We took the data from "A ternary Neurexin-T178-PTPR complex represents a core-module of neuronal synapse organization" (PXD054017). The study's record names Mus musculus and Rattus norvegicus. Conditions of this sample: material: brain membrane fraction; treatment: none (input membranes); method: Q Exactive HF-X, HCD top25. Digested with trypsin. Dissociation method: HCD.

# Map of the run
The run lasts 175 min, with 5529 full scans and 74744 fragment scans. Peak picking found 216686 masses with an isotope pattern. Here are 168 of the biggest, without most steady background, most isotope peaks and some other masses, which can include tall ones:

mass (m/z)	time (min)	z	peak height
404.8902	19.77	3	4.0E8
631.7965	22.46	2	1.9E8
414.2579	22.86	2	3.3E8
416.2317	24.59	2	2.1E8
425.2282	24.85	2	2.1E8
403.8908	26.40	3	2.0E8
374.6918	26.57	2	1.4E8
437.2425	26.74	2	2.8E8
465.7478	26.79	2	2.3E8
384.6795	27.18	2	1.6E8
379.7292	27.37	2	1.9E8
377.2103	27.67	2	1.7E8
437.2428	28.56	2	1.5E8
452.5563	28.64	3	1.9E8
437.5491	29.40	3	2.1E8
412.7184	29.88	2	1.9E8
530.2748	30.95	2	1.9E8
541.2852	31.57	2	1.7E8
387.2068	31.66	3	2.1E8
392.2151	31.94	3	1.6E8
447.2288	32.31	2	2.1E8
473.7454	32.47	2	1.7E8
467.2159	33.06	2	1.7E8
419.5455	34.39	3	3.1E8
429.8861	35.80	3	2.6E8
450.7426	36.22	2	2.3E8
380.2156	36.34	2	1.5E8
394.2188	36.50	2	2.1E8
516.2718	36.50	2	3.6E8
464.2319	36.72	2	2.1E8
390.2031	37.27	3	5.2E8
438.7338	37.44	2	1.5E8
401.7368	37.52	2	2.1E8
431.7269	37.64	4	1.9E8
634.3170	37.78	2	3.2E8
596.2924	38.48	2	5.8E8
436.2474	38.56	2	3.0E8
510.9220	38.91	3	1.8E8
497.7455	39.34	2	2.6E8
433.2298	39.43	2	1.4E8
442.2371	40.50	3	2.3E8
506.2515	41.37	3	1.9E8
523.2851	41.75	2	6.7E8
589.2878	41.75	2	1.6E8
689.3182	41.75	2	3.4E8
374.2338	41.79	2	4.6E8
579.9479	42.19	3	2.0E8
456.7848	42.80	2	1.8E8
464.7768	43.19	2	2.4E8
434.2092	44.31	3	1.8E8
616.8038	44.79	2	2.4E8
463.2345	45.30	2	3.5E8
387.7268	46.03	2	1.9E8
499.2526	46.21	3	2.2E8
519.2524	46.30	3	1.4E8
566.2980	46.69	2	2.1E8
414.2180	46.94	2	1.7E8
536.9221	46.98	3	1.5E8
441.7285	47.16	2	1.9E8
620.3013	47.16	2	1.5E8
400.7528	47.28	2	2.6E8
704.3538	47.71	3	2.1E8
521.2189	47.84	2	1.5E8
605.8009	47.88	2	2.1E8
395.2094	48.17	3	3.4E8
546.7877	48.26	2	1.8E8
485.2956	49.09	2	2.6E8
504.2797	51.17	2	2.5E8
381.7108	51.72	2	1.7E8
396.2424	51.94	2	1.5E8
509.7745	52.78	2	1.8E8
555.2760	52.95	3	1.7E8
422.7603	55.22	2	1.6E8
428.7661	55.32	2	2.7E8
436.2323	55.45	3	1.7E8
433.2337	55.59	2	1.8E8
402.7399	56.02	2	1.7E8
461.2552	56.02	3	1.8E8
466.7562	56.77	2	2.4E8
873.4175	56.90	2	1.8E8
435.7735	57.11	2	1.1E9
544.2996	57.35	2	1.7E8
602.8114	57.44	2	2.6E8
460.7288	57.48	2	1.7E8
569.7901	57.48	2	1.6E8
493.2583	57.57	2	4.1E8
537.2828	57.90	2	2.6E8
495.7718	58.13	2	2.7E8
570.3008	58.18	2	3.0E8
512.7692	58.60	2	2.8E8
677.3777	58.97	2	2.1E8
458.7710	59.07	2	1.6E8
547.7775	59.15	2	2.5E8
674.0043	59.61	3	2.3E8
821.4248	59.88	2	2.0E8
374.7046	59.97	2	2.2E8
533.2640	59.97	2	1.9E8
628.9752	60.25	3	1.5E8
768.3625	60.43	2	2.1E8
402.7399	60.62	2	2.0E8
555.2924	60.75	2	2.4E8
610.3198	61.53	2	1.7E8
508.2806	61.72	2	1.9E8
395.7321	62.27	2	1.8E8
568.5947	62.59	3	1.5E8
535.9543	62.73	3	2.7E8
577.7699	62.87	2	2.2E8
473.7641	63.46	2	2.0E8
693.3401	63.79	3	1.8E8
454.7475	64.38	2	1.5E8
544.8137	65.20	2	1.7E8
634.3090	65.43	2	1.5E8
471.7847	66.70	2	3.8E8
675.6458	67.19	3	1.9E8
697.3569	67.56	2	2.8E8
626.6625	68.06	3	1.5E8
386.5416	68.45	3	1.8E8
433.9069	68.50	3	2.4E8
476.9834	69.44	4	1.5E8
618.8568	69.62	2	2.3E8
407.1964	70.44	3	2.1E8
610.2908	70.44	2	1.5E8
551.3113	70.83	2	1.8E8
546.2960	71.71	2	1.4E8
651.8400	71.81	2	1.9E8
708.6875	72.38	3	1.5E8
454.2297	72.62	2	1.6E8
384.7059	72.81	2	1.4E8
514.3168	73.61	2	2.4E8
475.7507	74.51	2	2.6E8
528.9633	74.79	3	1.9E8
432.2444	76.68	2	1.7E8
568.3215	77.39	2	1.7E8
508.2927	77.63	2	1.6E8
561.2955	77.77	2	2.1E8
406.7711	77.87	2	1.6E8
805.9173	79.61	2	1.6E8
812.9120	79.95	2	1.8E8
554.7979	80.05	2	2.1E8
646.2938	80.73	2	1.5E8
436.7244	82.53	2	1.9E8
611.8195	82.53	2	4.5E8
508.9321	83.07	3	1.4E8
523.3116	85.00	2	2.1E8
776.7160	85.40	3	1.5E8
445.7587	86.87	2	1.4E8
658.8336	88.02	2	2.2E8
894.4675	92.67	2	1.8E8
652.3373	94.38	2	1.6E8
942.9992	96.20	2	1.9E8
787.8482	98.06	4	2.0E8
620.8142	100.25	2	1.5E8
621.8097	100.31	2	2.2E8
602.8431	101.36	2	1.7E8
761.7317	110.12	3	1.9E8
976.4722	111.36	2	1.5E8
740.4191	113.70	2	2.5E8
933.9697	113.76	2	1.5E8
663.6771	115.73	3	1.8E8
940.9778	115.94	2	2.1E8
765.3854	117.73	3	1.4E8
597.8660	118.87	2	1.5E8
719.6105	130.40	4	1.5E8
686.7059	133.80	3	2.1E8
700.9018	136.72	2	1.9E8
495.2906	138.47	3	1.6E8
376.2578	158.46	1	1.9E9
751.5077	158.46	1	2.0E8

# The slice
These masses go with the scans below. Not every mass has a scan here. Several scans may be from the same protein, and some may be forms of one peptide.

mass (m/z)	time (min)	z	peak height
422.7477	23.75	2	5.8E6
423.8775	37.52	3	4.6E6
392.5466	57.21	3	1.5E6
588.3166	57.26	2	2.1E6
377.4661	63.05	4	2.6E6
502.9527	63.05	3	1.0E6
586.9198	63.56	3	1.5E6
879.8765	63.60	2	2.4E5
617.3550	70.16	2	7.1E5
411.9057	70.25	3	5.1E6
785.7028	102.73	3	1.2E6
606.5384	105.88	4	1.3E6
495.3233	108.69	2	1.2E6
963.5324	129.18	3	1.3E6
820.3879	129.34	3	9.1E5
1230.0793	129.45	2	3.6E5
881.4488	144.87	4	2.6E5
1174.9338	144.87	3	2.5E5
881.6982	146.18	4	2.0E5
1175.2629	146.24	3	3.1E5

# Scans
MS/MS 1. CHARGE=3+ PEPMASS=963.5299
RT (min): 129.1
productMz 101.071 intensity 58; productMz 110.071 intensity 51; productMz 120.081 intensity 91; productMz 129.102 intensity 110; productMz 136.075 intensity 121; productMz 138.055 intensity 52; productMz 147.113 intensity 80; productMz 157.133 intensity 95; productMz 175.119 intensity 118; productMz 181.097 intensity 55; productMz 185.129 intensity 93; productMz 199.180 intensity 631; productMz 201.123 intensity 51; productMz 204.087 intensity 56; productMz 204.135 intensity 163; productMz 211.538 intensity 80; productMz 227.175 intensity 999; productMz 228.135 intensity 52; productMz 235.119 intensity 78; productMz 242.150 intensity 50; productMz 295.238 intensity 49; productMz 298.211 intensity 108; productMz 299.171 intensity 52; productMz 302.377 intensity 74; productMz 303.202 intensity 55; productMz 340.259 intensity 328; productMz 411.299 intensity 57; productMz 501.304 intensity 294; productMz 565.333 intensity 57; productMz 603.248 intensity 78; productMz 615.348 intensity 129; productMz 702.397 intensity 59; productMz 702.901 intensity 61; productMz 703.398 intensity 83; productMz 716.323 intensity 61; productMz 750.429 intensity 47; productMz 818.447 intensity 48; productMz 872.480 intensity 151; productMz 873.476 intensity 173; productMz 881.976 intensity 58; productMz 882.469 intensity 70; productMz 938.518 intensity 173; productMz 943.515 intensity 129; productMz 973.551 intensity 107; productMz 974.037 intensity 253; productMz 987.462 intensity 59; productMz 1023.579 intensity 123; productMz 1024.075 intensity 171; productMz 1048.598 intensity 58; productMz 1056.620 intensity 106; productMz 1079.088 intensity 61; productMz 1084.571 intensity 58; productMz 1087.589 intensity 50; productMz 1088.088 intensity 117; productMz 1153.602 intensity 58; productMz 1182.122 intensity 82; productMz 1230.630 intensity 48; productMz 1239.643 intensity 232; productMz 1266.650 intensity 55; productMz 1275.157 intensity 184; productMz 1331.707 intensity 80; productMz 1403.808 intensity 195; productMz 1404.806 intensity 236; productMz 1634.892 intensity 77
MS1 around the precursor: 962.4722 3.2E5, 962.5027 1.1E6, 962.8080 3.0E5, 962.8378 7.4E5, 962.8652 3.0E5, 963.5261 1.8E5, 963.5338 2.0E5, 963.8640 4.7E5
Peak assignments: 147.113 = y1, 204.135 = y2, 303.202 = y3, 501.304 = y5, 615.348 = y6, 872.480 = y9, 943.515 = y10, 1056.620 = y11, 1403.808 = y14, 702.397 = y14 2+, 1239.643 = y24 2+, 1275.157 = y25 2+, 1331.707 = y26 2+, 227.175 = b2, 340.259 = b3, 411.299 = b4, 973.551 = b18 2+, 1088.088 = b21 2+, 129.102 = y1-H2O, 242.150 = y5-H2O 2+, 299.171 = y6-H2O 2+, 1230.630 = y24-H2O 2+, 1266.650 = y25-NH3 2+, 565.333 = b6-NH3, 1079.088 = b21-H2O 2+, 199.180 = a2, 157.133 = int LA-CO, 185.129 = int LA, 201.123 = int TV, 235.119 = int PH, 298.211 = int LLA, 101.071 = immonium Q, 110.071 = immonium H, 702.901 = y14 2+ M+1, 703.398 = y14 2+ M+2, 1404.806 = y14 M+1
Assignment: LLLANGM(+15.99)EVALQSEPHLLAGTVNPTVGK - 90%
From: Teneurin transmembrane protein 4 (Tenm4, A0ABK0LJN5, Rattus norvegicus)

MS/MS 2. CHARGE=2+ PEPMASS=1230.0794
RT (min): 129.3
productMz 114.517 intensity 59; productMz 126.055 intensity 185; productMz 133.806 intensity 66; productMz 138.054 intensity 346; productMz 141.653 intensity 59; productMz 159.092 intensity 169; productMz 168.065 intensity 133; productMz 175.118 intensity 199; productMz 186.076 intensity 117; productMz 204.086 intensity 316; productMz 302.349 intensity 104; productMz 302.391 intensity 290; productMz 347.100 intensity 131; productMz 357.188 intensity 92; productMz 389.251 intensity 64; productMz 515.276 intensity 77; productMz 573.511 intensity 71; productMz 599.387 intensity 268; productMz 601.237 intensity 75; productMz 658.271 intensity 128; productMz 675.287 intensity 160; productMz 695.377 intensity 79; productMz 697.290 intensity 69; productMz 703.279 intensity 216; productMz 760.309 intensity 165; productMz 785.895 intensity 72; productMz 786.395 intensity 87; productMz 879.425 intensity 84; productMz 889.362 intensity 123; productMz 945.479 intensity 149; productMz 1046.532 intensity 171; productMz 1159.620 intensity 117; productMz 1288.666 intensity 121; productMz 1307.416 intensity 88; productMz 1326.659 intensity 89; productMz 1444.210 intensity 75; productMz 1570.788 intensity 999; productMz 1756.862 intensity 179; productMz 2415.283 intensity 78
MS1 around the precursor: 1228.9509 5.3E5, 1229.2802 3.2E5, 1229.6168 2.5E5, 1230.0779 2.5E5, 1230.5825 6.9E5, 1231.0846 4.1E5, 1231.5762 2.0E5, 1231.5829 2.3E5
Peak assignments: 175.118 = y1, 389.251 = y3, 599.387 = y5, 945.479 = y8, 1046.532 = y9, 1159.620 = y10, 1288.666 = y11, 1570.788 = y14, 785.895 = y14 2+, 1756.862 = y15, 347.100 = b3, 703.279 = b6, 889.362 = b7, 675.287 = a6, 357.188 = int LGW, 159.092 = immonium W, 786.395 = y14 2+ M+1
Assignment: AC(+57.02)DLGWWPNAELTGC(+57.02)EPITIR - 99%
From: Metabotropic glutamate receptor 1 (Grm1, P97772)

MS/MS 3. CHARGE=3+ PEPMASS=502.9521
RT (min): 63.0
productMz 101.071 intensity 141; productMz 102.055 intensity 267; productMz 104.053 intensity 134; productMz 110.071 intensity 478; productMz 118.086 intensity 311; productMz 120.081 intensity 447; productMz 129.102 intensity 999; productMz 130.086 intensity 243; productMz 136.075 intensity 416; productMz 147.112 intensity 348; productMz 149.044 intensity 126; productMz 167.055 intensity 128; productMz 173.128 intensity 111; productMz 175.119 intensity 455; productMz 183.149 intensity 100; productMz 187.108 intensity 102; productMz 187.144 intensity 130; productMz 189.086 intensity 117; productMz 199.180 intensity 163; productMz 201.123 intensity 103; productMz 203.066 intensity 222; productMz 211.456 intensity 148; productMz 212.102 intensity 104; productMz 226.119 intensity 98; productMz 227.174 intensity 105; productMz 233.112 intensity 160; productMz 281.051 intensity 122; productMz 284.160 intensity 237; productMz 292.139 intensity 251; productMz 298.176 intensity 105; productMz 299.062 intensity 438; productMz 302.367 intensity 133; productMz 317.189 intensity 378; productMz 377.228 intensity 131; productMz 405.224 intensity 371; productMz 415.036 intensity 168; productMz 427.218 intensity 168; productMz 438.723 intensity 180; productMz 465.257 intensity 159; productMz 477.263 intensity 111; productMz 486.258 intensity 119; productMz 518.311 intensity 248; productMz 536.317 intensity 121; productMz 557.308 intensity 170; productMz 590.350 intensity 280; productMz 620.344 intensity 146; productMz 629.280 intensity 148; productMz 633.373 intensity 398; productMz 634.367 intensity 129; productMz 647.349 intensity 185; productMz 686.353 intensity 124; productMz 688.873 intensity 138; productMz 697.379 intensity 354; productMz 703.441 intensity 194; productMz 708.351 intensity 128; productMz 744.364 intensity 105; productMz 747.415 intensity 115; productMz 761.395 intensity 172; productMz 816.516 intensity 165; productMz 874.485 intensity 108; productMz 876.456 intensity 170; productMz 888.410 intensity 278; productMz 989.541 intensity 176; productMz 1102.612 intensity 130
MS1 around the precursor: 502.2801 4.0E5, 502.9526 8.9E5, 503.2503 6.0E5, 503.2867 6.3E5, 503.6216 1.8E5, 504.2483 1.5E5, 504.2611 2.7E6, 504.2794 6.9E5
Peak assignments: 147.112 = y1, 536.317 = y4, 633.373 = y5, 317.189 = y5 2+, 747.415 = y6, 876.456 = y7, 438.723 = y7 2+, 989.541 = y8, 1102.612 = y9, 620.344 = y10 2+, 697.379 = y12 2+, 465.257 = y12 3+, 405.224 = b4, 518.311 = b5, 874.485 = b8, 486.258 = b9 2+, 129.102 = y1-H2O, 130.086 = y1-NH3, 688.873 = y12-NH3 2+, 477.263 = b9-H2O 2+, 183.149 = a2, 377.228 = a4, 292.139 = int PGH, 647.349 = int PGHLLE, 102.055 = immonium E, 110.071 = immonium H, 120.081 = immonium F, 634.367 = y5 M+1
Assignment: LPGHLLENPNFKK - 99%
From: Metabotropic glutamate receptor 1 (Grm1, P97772)

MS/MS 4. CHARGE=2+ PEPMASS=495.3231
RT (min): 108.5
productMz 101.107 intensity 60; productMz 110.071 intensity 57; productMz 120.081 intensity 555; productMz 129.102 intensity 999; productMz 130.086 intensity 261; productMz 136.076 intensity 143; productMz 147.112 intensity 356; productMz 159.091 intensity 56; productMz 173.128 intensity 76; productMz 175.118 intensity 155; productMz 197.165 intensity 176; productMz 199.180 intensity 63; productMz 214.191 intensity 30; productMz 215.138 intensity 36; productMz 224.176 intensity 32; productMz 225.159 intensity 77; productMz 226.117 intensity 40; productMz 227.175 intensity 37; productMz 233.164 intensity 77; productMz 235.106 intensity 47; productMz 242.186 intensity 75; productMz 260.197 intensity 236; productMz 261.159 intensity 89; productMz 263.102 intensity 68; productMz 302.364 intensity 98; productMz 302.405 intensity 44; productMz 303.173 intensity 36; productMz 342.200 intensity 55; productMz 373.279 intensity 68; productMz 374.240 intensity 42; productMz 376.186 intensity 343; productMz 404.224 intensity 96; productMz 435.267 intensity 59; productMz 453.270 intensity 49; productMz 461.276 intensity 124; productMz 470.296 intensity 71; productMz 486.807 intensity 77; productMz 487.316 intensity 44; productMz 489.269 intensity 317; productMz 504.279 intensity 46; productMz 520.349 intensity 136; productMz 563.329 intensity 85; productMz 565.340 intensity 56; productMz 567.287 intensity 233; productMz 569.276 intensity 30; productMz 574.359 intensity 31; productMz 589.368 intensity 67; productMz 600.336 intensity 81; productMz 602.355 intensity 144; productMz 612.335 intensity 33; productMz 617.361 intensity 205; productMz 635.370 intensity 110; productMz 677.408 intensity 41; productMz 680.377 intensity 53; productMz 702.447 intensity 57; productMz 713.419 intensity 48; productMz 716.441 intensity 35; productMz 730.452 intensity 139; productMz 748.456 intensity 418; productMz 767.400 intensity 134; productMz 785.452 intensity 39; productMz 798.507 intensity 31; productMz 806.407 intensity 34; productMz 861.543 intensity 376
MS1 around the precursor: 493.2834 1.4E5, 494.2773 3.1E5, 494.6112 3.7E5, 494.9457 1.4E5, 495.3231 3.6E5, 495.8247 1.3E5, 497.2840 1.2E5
Peak assignments: 147.112 = y1, 260.197 = y2, 373.279 = y3, 520.349 = y4, 635.370 = y5, 748.456 = y6, 861.543 = y7, 242.186 = b2, 470.296 = b4, 617.361 = b5, 730.452 = b6, 129.102 = y1-H2O, 130.086 = y1-NH3, 224.176 = b2-H2O, 225.159 = b2-NH3, 453.270 = b4-NH3, 600.336 = b5-NH3, 713.419 = b6-NH3, 101.107 = a1, 214.191 = a2, 589.368 = a5, 702.447 = a6, 486.807 = parent-NH3 2+, 199.180 = int LL-CO, 227.175 = int LL, 233.164 = int FL-CO, 235.106 = int DF-CO, 261.159 = int FL, 263.102 = int DF, 342.200 = int LLD, 374.240 = int FLI, 376.186 = int LDF, 489.269 = int LLDF, 120.081 = immonium F, 487.316 = parent-NH3 2+ M+1
Assignment: KLLDFLIK - 95%; alternatively KLLDFILK - 5%
From: Metabotropic glutamate receptor 1 (Grm1, P97772)

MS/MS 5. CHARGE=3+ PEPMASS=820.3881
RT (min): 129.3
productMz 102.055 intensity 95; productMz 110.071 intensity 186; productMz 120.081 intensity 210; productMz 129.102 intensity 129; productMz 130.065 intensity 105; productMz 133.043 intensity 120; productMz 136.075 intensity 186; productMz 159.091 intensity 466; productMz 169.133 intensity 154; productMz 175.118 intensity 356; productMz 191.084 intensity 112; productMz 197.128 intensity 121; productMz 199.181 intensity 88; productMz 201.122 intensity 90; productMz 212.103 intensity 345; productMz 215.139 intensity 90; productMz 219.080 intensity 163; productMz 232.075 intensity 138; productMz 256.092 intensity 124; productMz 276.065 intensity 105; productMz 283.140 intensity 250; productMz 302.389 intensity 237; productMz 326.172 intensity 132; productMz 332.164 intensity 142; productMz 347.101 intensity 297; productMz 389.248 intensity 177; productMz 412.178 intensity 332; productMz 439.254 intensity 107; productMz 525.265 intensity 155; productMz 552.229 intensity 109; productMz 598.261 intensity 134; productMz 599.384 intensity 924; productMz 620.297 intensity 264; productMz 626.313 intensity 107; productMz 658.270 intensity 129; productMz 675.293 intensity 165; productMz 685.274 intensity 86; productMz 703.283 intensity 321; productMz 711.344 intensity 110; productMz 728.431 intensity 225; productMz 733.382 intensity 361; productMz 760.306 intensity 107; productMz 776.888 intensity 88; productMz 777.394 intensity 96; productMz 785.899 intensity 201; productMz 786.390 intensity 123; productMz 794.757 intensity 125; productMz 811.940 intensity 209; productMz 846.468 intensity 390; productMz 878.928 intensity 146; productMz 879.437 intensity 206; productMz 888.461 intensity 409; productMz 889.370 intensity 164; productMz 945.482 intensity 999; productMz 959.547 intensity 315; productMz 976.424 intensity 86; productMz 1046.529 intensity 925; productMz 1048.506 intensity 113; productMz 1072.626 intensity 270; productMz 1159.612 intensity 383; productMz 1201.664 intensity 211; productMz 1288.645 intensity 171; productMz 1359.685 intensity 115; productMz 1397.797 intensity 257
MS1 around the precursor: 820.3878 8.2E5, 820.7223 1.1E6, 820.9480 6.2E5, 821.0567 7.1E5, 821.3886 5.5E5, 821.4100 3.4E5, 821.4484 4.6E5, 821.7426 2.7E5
The same neutral mass as scan 2, in a different charge state and at about the same time. The peaks in common include that scan's y1, y3, y5, y8, y9, y10, y11 and y14 2+.
Peak assignments: 175.118 = y1, 389.248 = y3, 599.384 = y5, 728.431 = y6, 888.461 = y7, 945.482 = y8, 1046.529 = y9, 1159.612 = y10, 1288.645 = y11, 1359.685 = y12, 785.899 = y14 2+, 878.928 = y15 2+, 232.075 = b2, 347.101 = b3, 703.283 = b6, 889.370 = b7, 776.888 = y14-H2O 2+, 777.394 = y14-NH3 2+, 1048.506 = y18-NH3 2+, 685.274 = b6-H2O, 675.293 = a6, 197.128 = int LT-H2O, 212.103 = int PN, 215.139 = int LT, 276.065 = int C(+57.02)D, 283.140 = int PNA, 412.178 = int PNAE, 525.265 = int PNAEL, 626.313 = int PNAELT, 102.055 = immonium E, 133.043 = immonium C(cam), 159.091 = immonium W, 786.390 = y14 2+ M+1, 879.437 = y15 2+ M+1
Assignment: AC(+57.02)DLGWWPNAELTGC(+57.02)EPITIR - 99%
From: Metabotropic glutamate receptor 1 (Grm1, P97772)
Another precursor seems to contribute: QDPVELLLLSTQER/2 at m/z 820.95, with 620.297 = y5, 733.382 = y6, 846.468 = y7, 959.547 = y8, 1072.626 = y9, 1201.664 = y10, 1397.797 = y12

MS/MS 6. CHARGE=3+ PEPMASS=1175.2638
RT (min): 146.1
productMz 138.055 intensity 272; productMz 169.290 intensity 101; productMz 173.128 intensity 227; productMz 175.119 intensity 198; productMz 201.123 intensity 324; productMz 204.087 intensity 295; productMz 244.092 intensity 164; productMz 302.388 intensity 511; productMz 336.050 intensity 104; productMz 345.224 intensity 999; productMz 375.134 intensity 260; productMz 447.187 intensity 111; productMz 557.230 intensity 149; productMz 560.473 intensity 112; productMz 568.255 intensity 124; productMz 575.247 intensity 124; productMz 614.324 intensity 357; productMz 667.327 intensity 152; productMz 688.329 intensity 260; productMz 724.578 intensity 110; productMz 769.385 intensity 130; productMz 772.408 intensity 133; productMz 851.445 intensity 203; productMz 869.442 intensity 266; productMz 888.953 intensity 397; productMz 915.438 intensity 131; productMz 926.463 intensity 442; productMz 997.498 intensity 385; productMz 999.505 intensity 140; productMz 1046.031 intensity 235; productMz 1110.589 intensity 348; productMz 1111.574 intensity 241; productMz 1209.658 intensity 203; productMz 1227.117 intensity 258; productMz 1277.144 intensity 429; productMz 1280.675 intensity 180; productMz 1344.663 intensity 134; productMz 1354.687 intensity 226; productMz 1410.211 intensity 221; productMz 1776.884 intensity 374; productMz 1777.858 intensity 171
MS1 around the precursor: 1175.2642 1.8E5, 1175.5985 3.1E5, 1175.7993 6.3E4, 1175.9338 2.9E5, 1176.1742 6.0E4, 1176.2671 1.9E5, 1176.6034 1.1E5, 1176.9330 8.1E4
Peak assignments: 175.119 = y1, 345.224 = y3, 614.324 = y6, 869.442 = y9, 926.463 = y10, 997.498 = y11, 1110.589 = y12, 1209.658 = y13, 1280.675 = y14, 1776.884 = y18, 888.953 = y18 2+, 1046.031 = y22 2+, 1227.117 = y25 2+, 1354.687 = y28 2+, 201.123 = b2, 447.187 = b4, 575.247 = b5, 688.329 = b6, 851.445 = y9-H2O, 1410.211 = y29-NH3 2+, 557.230 = b5-H2O, 173.128 = a2, 244.092 = int DQ, 375.134 = int MDQ, 568.255 = int PDFHA, 667.327 = int PDFHAV, 1111.574 = y12 M+1
Assignment: SLMDQLQGVVTNFGSGIPDFHAVLAGPGTPGN(+0.98)GLR - 95%
From: Metabotropic glutamate receptor 1 (Grm1, P97772)

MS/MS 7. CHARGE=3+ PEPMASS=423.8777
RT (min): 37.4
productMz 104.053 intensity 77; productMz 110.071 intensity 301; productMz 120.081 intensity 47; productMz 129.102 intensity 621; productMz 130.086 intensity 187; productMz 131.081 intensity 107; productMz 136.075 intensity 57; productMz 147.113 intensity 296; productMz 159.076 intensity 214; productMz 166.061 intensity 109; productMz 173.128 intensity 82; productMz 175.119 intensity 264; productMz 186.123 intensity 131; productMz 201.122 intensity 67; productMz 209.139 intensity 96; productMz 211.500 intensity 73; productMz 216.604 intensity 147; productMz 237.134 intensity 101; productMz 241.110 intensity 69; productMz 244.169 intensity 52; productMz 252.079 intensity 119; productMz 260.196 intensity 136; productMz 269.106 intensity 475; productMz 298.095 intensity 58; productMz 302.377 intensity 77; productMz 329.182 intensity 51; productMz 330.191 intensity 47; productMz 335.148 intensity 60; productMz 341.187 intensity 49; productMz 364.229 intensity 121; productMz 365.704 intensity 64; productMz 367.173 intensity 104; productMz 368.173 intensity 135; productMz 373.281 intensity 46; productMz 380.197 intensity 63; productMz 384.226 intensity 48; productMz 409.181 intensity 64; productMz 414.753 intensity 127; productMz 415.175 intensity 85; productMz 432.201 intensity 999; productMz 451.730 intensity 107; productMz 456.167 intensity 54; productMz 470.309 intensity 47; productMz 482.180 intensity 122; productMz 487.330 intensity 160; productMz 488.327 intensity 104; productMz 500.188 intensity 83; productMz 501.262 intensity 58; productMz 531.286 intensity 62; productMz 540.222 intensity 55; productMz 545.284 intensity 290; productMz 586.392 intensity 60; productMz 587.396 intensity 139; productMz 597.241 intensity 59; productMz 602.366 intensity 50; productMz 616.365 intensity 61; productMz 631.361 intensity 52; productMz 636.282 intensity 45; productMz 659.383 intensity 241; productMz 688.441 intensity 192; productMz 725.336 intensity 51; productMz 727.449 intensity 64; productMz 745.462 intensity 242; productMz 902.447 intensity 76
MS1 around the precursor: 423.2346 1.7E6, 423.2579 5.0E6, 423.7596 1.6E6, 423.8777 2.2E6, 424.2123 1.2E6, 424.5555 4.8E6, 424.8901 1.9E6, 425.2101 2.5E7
Peak assignments: 175.119 = y1, 335.148 = y2, 432.201 = y3, 216.604 = y3 2+, 545.284 = y4, 365.704 = y6 2+, 902.447 = y8, 451.730 = y8 2+, 501.262 = y9 2+, 380.197 = y10 3+, 269.106 = b2, 368.173 = b3, 540.222 = b5, 597.241 = b6, 725.336 = b7, 415.175 = y3-NH3, 241.110 = a2, 409.181 = int HVGD, 104.053 = immonium M, 110.071 = immonium H
Assignment: MHVGDGKLPC(+57.02)R - 99%
From: Metabotropic glutamate receptor 1 (Grm1, P97772)

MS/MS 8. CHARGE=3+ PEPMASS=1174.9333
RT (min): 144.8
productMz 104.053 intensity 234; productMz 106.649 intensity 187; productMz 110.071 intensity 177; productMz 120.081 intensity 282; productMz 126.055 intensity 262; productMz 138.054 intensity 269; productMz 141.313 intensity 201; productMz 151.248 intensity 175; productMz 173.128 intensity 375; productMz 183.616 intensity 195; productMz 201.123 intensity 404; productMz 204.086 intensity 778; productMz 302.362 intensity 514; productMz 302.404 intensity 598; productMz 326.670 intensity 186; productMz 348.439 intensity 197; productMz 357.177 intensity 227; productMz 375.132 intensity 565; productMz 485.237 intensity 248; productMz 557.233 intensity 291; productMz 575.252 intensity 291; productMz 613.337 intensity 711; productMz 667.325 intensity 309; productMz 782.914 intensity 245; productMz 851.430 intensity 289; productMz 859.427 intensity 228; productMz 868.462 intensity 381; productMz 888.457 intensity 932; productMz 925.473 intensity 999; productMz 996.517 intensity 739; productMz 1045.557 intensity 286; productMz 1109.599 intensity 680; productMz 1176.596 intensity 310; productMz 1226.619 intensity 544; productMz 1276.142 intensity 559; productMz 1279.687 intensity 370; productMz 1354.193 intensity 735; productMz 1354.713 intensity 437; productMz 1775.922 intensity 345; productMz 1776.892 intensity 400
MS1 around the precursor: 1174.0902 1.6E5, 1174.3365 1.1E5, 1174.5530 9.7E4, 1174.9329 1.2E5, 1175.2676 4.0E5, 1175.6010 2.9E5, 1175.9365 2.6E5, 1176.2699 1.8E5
Against scan 6, the neutral mass is about 0.99 Da lighter. Shared peaks include that scan's b2 and b5. Shifted by that mass: scan 6's y6 to 613.337, y9 to 868.462, y10 to 925.473, y11 to 996.517, y12 to 1109.599.
Peak assignments: 613.337 = y6, 868.462 = y9, 925.473 = y10, 996.517 = y11, 1109.599 = y12, 1279.687 = y14, 1775.922 = y18, 888.457 = y18 2+, 1045.557 = y22 2+, 1226.619 = y25 2+, 1276.142 = y26 2+, 1354.193 = y28 2+, 201.123 = b2, 575.252 = b5, 851.430 = y9-NH3, 557.233 = b5-H2O, 173.128 = a2, 357.177 = int DQL, 375.132 = int MDQ, 485.237 = int DQLQ, 667.325 = int PDFHAV, 104.053 = immonium M, 110.071 = immonium H, 120.081 = immonium F, 1354.713 = y28 2+ M+1
Assignment: SLMDQLQGVVTNFGSGIPDFHAVLAGPGTPGNGLR - 90%
From: Metabotropic glutamate receptor 1 (Grm1, P97772)

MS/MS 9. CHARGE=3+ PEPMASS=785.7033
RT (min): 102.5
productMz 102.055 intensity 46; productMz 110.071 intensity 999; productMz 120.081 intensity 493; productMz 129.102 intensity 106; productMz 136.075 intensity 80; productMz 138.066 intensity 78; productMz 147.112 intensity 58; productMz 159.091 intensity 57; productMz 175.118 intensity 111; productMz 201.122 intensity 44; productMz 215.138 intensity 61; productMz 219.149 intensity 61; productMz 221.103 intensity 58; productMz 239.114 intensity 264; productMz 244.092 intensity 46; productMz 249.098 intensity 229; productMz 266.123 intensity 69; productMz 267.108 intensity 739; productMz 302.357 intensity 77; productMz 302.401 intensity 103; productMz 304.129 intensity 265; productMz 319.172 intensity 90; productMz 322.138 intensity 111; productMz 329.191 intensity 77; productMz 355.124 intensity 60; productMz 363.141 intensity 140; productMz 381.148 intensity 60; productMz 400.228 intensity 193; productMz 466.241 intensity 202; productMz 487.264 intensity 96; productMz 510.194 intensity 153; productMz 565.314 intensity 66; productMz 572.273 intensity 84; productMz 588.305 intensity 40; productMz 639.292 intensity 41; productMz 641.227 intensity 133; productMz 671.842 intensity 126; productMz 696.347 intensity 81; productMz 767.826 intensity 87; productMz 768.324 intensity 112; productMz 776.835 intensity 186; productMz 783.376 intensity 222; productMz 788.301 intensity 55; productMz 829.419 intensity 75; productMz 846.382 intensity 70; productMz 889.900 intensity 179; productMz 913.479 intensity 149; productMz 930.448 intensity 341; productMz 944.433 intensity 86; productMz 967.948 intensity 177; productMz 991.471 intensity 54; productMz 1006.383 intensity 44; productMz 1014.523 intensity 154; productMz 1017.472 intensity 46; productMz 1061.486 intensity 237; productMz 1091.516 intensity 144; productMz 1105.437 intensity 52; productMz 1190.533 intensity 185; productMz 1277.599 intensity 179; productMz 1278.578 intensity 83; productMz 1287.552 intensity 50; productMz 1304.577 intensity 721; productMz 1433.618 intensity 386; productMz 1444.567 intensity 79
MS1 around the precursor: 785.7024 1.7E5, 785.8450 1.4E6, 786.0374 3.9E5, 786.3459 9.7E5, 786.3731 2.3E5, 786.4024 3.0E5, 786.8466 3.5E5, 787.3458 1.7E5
Peak assignments: 175.118 = y1, 329.191 = y3, 400.228 = y4, 572.273 = y6, 829.419 = y8, 944.433 = y9, 1091.516 = y10, 1277.599 = y11, 639.292 = y11 2+, 846.382 = y15 2+, 889.900 = y16 2+, 967.948 = y18 2+, 1017.472 = y19 2+, 322.138 = b3, 930.448 = y17-H2O 2+, 304.129 = b3-H2O, 244.092 = int GDA, 102.055 = immonium E, 120.081 = immonium F, 159.091 = immonium W
Assignment: SSFVGVSGEEVWFDEKGDAPGR - 99%
From: Metabotropic glutamate receptor 1 (Grm1, P97772)
Another precursor seems to contribute: HENEMFSMVFSGR/2 at m/z 785.85, with 267.108 = b2, 319.172 = y3, 381.148 = b3, 466.241 = y4, 510.194 = b4, 565.314 = y5, 641.227 = b5, 696.347 = y6, 783.376 = y7, 788.301 = b6, 1006.383 = b8, 1061.486 = y9, 1105.437 = b9, 1190.533 = y10, 1304.577 = y11, 1433.618 = y12

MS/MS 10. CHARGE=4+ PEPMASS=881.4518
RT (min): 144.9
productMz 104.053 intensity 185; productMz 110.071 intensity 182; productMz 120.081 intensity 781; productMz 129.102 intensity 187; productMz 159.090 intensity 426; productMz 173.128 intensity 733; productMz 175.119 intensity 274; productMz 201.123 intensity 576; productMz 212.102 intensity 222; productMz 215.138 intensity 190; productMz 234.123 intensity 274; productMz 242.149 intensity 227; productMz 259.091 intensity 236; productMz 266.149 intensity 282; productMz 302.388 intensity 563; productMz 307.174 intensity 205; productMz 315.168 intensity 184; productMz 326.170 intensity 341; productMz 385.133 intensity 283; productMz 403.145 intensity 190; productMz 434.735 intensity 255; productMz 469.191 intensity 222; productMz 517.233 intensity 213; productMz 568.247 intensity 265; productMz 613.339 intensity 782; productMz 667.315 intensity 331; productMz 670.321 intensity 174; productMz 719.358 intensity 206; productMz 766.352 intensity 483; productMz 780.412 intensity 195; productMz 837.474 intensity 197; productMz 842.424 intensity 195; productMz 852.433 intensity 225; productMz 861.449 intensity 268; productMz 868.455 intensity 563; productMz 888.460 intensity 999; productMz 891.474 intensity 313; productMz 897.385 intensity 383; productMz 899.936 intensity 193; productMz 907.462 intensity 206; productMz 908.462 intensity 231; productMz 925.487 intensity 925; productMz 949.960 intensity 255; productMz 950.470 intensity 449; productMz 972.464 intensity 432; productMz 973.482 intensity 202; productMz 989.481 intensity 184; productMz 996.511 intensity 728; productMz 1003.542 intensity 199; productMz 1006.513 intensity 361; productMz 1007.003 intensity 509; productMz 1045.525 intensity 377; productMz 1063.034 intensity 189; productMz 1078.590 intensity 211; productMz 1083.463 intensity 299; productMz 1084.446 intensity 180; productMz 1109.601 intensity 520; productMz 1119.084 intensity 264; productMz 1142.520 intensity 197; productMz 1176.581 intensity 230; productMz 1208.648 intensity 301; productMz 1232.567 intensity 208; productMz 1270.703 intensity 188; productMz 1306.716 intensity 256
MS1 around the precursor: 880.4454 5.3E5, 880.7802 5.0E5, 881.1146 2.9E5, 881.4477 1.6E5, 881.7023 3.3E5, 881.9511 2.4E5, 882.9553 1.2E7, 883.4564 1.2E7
The same neutral mass as scan 8, in a different charge state and at about the same time. The peaks in common include scan 8's b2, y6, y9, y10, y11, y12 and y18 2+.
Peak assignments: 175.119 = y1, 613.339 = y6, 307.174 = y6 2+, 868.455 = y9, 434.735 = y9 2+, 925.487 = y10, 996.511 = y11, 1109.601 = y12, 1208.648 = y13, 888.460 = y18 2+, 973.482 = y20 2+, 1045.525 = y22 2+, 1119.084 = y23 2+, 201.123 = b2, 972.464 = b9, 907.462 = y10-H2O, 908.462 = y10-NH3, 670.321 = b6-H2O, 173.128 = a2, 212.102 = int GPG, 242.149 = int QL, 315.168 = int VTN, 326.170 = int IPD, 568.247 = int PDFHA, 667.315 = int PDFHAV, 104.053 = immonium M, 110.071 = immonium H, 120.081 = immonium F
Assignment: SLMDQLQGVVTNFGSGIPDFHAVLAGPGTPGNGLR - 90%
From: Metabotropic glutamate receptor 1 (Grm1, P97772)

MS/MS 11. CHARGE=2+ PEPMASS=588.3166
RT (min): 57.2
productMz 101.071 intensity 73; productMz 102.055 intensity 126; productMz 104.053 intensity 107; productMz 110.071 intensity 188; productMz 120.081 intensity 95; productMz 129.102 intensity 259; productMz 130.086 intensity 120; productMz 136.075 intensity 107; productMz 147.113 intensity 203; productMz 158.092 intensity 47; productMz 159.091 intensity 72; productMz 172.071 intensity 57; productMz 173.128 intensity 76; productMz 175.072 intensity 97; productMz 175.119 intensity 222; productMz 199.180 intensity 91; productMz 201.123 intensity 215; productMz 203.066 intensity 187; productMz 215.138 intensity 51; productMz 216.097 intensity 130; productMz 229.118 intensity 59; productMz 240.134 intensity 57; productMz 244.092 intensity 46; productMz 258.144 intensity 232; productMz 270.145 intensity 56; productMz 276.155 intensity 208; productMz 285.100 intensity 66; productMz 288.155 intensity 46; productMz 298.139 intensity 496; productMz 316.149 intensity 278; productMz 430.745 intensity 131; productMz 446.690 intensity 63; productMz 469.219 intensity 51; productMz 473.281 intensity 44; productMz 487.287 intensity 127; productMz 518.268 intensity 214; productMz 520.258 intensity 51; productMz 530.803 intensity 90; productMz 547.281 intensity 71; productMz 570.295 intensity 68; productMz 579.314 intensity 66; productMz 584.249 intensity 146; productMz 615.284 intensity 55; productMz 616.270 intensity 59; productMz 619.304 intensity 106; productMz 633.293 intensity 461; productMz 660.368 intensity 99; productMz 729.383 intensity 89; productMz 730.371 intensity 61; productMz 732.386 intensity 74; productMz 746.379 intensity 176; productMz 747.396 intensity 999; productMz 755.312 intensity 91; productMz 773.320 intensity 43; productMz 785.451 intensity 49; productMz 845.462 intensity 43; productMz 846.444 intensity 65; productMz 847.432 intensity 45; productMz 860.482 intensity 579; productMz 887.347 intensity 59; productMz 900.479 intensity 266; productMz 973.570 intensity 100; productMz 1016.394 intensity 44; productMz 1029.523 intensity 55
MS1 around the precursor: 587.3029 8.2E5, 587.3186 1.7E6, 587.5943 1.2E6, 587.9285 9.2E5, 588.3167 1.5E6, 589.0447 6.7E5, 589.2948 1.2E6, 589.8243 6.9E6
Peak assignments: 147.113 = y1, 276.155 = y2, 547.281 = y4, 660.368 = y5, 747.396 = y6, 860.482 = y7, 430.745 = y7 2+, 973.570 = y8, 487.287 = y8 2+, 530.803 = y9 2+, 203.066 = b2, 316.149 = b3, 785.451 = b7, 900.479 = b8, 1029.523 = b9, 129.102 = y1-H2O, 130.086 = y1-NH3, 258.144 = y2-H2O, 729.383 = y6-H2O, 730.371 = y6-NH3, 298.139 = b3-H2O, 175.072 = a2, 288.155 = a3, 579.314 = parent-H2O 2+, 173.128 = int SL-CO, 201.123 = int SL, 102.055 = immonium E
Assignment: DSLISIRDEK - 99%
From: Metabotropic glutamate receptor 1 (Grm1, P97772)
Another precursor seems to contribute: HM(+15.99)ALDMGNEIDTQNR/3 at m/z 587.59, with 175.119 = y1, 285.100 = b2, 469.219 = b4, 518.268 = y4, 584.249 = b5, 633.293 = y5, 746.379 = y6

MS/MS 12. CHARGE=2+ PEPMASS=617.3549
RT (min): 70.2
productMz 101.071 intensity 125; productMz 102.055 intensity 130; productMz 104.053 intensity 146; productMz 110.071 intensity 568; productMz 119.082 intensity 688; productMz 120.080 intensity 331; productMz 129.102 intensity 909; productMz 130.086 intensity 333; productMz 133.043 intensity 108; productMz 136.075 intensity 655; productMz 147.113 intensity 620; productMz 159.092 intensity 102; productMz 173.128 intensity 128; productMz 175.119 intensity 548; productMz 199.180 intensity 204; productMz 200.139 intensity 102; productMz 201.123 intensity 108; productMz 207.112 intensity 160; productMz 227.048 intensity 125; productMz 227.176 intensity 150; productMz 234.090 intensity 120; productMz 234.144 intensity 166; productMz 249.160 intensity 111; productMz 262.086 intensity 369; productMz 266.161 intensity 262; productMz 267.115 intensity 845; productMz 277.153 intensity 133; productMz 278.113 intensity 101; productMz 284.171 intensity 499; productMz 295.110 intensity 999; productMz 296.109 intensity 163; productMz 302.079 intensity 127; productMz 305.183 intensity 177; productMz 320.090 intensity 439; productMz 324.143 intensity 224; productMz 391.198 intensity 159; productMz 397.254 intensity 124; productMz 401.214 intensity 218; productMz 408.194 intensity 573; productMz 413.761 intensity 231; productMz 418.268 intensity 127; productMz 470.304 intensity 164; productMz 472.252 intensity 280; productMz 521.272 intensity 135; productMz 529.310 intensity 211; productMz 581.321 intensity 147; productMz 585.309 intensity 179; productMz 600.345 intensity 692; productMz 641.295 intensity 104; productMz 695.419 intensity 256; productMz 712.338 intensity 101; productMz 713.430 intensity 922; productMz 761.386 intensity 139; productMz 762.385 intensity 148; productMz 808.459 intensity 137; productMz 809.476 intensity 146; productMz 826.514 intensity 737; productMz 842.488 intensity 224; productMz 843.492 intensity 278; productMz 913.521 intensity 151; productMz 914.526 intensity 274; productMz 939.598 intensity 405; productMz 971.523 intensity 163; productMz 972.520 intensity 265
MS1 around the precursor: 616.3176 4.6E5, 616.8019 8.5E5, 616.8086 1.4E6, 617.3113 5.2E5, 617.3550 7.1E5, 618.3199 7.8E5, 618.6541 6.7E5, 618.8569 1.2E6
Peak assignments: 175.119 = y1, 401.214 = y3, 529.310 = y4, 600.345 = y5, 713.430 = y6, 826.514 = y7, 413.761 = y7 2+, 939.598 = y8, 470.304 = y8 2+, 295.110 = b2, 408.194 = b3, 695.419 = y6-H2O, 913.521 = b8-NH3, 267.115 = a2, 199.180 = int II-CO, 200.139 = int AK, 227.176 = int II, 249.160 = int YI-CO, 277.153 = int YI, 102.055 = immonium E, 104.053 = immonium M, 136.075 = immonium Y, 296.109 = b2 M+1
Assignment: MYIIIAKPER - 99%
From: Metabotropic glutamate receptor 1 (Grm1, P97772)

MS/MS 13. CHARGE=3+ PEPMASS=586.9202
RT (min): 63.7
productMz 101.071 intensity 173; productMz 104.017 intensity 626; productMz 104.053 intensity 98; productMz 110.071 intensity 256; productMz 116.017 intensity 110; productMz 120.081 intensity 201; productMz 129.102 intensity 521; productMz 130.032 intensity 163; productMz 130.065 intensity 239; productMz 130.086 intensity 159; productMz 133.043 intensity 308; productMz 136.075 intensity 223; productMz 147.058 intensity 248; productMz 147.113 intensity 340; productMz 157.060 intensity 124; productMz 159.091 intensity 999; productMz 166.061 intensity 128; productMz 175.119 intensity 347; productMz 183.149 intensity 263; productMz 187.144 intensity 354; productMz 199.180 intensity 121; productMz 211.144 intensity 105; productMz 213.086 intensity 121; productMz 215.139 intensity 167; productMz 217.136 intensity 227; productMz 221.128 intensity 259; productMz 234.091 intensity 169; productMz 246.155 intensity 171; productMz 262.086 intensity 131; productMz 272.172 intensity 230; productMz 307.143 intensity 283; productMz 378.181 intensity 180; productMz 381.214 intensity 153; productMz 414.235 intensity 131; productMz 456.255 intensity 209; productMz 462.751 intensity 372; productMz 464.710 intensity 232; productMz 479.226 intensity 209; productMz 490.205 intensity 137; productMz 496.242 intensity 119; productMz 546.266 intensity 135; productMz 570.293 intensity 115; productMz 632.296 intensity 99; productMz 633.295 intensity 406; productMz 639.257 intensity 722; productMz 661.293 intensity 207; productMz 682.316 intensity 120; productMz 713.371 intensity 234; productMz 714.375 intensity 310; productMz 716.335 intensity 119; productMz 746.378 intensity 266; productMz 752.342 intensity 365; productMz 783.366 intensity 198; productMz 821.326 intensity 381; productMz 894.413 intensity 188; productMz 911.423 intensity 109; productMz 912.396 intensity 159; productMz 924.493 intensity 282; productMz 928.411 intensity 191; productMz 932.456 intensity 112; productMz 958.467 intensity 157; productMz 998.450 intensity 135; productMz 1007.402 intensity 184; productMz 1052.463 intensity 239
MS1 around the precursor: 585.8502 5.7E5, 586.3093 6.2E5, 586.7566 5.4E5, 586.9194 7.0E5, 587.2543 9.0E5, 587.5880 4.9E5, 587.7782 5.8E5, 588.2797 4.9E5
Peak assignments: 147.113 = y1, 307.143 = y2, 378.181 = y3, 479.226 = y4, 639.257 = y5, 752.342 = y6, 414.235 = b4, 661.293 = b6, 821.326 = b7, 1007.402 = b8, 129.102 = y1-H2O, 130.086 = y1-NH3, 633.295 = a6, 133.043 = immonium C(cam), 159.091 = immonium W
Assignment: KGEVSC(+57.02)C(+57.02)WIC(+57.02)TAC(+57.02)K - 99%
From: Metabotropic glutamate receptor 1 (Grm1, P97772)

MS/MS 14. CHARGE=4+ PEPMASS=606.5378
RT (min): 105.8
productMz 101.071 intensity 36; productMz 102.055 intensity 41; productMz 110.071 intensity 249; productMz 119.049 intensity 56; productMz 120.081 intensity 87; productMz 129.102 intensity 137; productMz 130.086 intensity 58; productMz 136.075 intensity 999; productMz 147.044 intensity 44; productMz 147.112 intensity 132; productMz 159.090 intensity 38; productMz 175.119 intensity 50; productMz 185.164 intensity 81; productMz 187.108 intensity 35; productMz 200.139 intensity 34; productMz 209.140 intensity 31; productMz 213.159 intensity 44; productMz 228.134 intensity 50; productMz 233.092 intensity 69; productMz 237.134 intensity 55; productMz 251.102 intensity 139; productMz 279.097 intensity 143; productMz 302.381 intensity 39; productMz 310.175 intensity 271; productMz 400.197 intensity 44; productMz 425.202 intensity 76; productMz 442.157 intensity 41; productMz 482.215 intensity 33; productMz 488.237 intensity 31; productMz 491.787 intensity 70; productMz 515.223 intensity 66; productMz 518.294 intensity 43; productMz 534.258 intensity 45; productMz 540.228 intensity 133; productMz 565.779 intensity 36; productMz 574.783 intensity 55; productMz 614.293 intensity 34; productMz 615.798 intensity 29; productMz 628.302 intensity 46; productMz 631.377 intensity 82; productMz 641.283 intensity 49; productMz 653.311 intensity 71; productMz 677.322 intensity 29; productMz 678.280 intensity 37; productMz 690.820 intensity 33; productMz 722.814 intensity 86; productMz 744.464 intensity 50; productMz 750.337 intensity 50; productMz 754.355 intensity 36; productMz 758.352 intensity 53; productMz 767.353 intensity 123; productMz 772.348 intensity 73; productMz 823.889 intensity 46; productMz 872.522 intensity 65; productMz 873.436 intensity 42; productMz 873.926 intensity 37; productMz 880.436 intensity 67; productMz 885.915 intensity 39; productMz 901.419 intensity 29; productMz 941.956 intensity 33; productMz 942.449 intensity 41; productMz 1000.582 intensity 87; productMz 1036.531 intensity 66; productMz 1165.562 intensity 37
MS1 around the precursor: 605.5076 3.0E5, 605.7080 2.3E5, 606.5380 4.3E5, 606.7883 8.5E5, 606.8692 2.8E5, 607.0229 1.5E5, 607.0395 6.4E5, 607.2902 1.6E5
Peak assignments: 147.112 = y1, 310.175 = y2, 425.202 = y3, 540.228 = y4, 653.311 = y5, 767.353 = y6, 880.436 = y7, 1036.531 = y9, 1165.562 = y10, 823.889 = y14 2+, 873.436 = y15 2+, 941.956 = y16 2+, 628.302 = y16 3+, 279.097 = b2, 442.157 = b3, 678.280 = b5, 722.814 = b12 2+, 482.215 = b12 3+, 772.348 = b13 2+, 885.915 = b15 2+, 942.449 = b16 2+, 129.102 = y1-H2O, 130.086 = y1-NH3, 750.337 = y6-NH3, 574.783 = y10-NH3 2+, 251.102 = a2, 200.139 = int LN-CO, 209.140 = int VH-CO, 228.134 = int LN, 237.134 = int VH, 400.197 = int YVH, 515.223 = int DYVH, 102.055 = immonium E, 110.071 = immonium H, 136.075 = immonium Y, 159.090 = immonium W, 873.926 = y15 2+ M+1
Assignment: YDYVHVGTWHEGVLNIDDYK - 99%
From: Metabotropic glutamate receptor 1 (Grm1, P97772)
Another precursor seems to contribute: VIQQILETLR/2 at m/z 606.87, with 175.119 = y1, 213.159 = b2, 518.294 = y4, 631.377 = y5, 744.464 = y6, 872.522 = y7, 1000.582 = y8

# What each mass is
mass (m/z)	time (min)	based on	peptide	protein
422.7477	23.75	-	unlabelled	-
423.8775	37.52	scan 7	MHVGDGKLPC(+57.02)R	Grm1
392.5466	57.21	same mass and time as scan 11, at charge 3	DSLISIRDEK	Grm1
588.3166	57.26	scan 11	DSLISIRDEK	Grm1
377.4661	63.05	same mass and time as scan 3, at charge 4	LPGHLLENPNFKK	Grm1
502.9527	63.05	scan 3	LPGHLLENPNFKK	Grm1
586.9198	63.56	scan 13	KGEVSC(+57.02)C(+57.02)WIC(+57.02)TAC(+57.02)K	Grm1
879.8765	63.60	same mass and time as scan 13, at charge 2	KGEVSC(+57.02)C(+57.02)WIC(+57.02)TAC(+57.02)K	Grm1
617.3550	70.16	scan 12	MYIIIAKPER	Grm1
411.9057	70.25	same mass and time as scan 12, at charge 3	MYIIIAKPER	Grm1
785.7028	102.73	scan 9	SSFVGVSGEEVWFDEKGDAPGR	Grm1
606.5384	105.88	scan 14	YDYVHVGTWHEGVLNIDDYK	Grm1
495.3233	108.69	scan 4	KLLDFLIK	Grm1
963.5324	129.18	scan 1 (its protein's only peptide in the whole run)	LLLANGM(+15.99)EVALQSEPHLLAGTVNPTVGK	Tenm4 (rests on one peptide)
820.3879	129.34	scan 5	AC(+57.02)DLGWWPNAELTGC(+57.02)EPITIR	Grm1
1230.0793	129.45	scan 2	AC(+57.02)DLGWWPNAELTGC(+57.02)EPITIR	Grm1
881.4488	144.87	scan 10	SLMDQLQGVVTNFGSGIPDFHAVLAGPGTPGNGLR	Grm1
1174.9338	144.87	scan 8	SLMDQLQGVVTNFGSGIPDFHAVLAGPGTPGNGLR	Grm1
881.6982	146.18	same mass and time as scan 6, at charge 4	SLMDQLQGVVTNFGSGIPDFHAVLAGPGTPGN(+0.98)GLR	Grm1
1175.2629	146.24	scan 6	SLMDQLQGVVTNFGSGIPDFHAVLAGPGTPGN(+0.98)GLR	Grm1

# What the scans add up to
- Scans 2, 3, 4, 5, 6, 7, 8, 9, 10, 11, 12, 13 and 14: 10 peptides of Metabotropic glutamate receptor 1 (Grm1, P97772). These scans cover residues 125-134, 380-392, 449-478, 492-511, 538-551, 564-584, 835-844, 858-868 and 1035-1069 of its 1199 residues.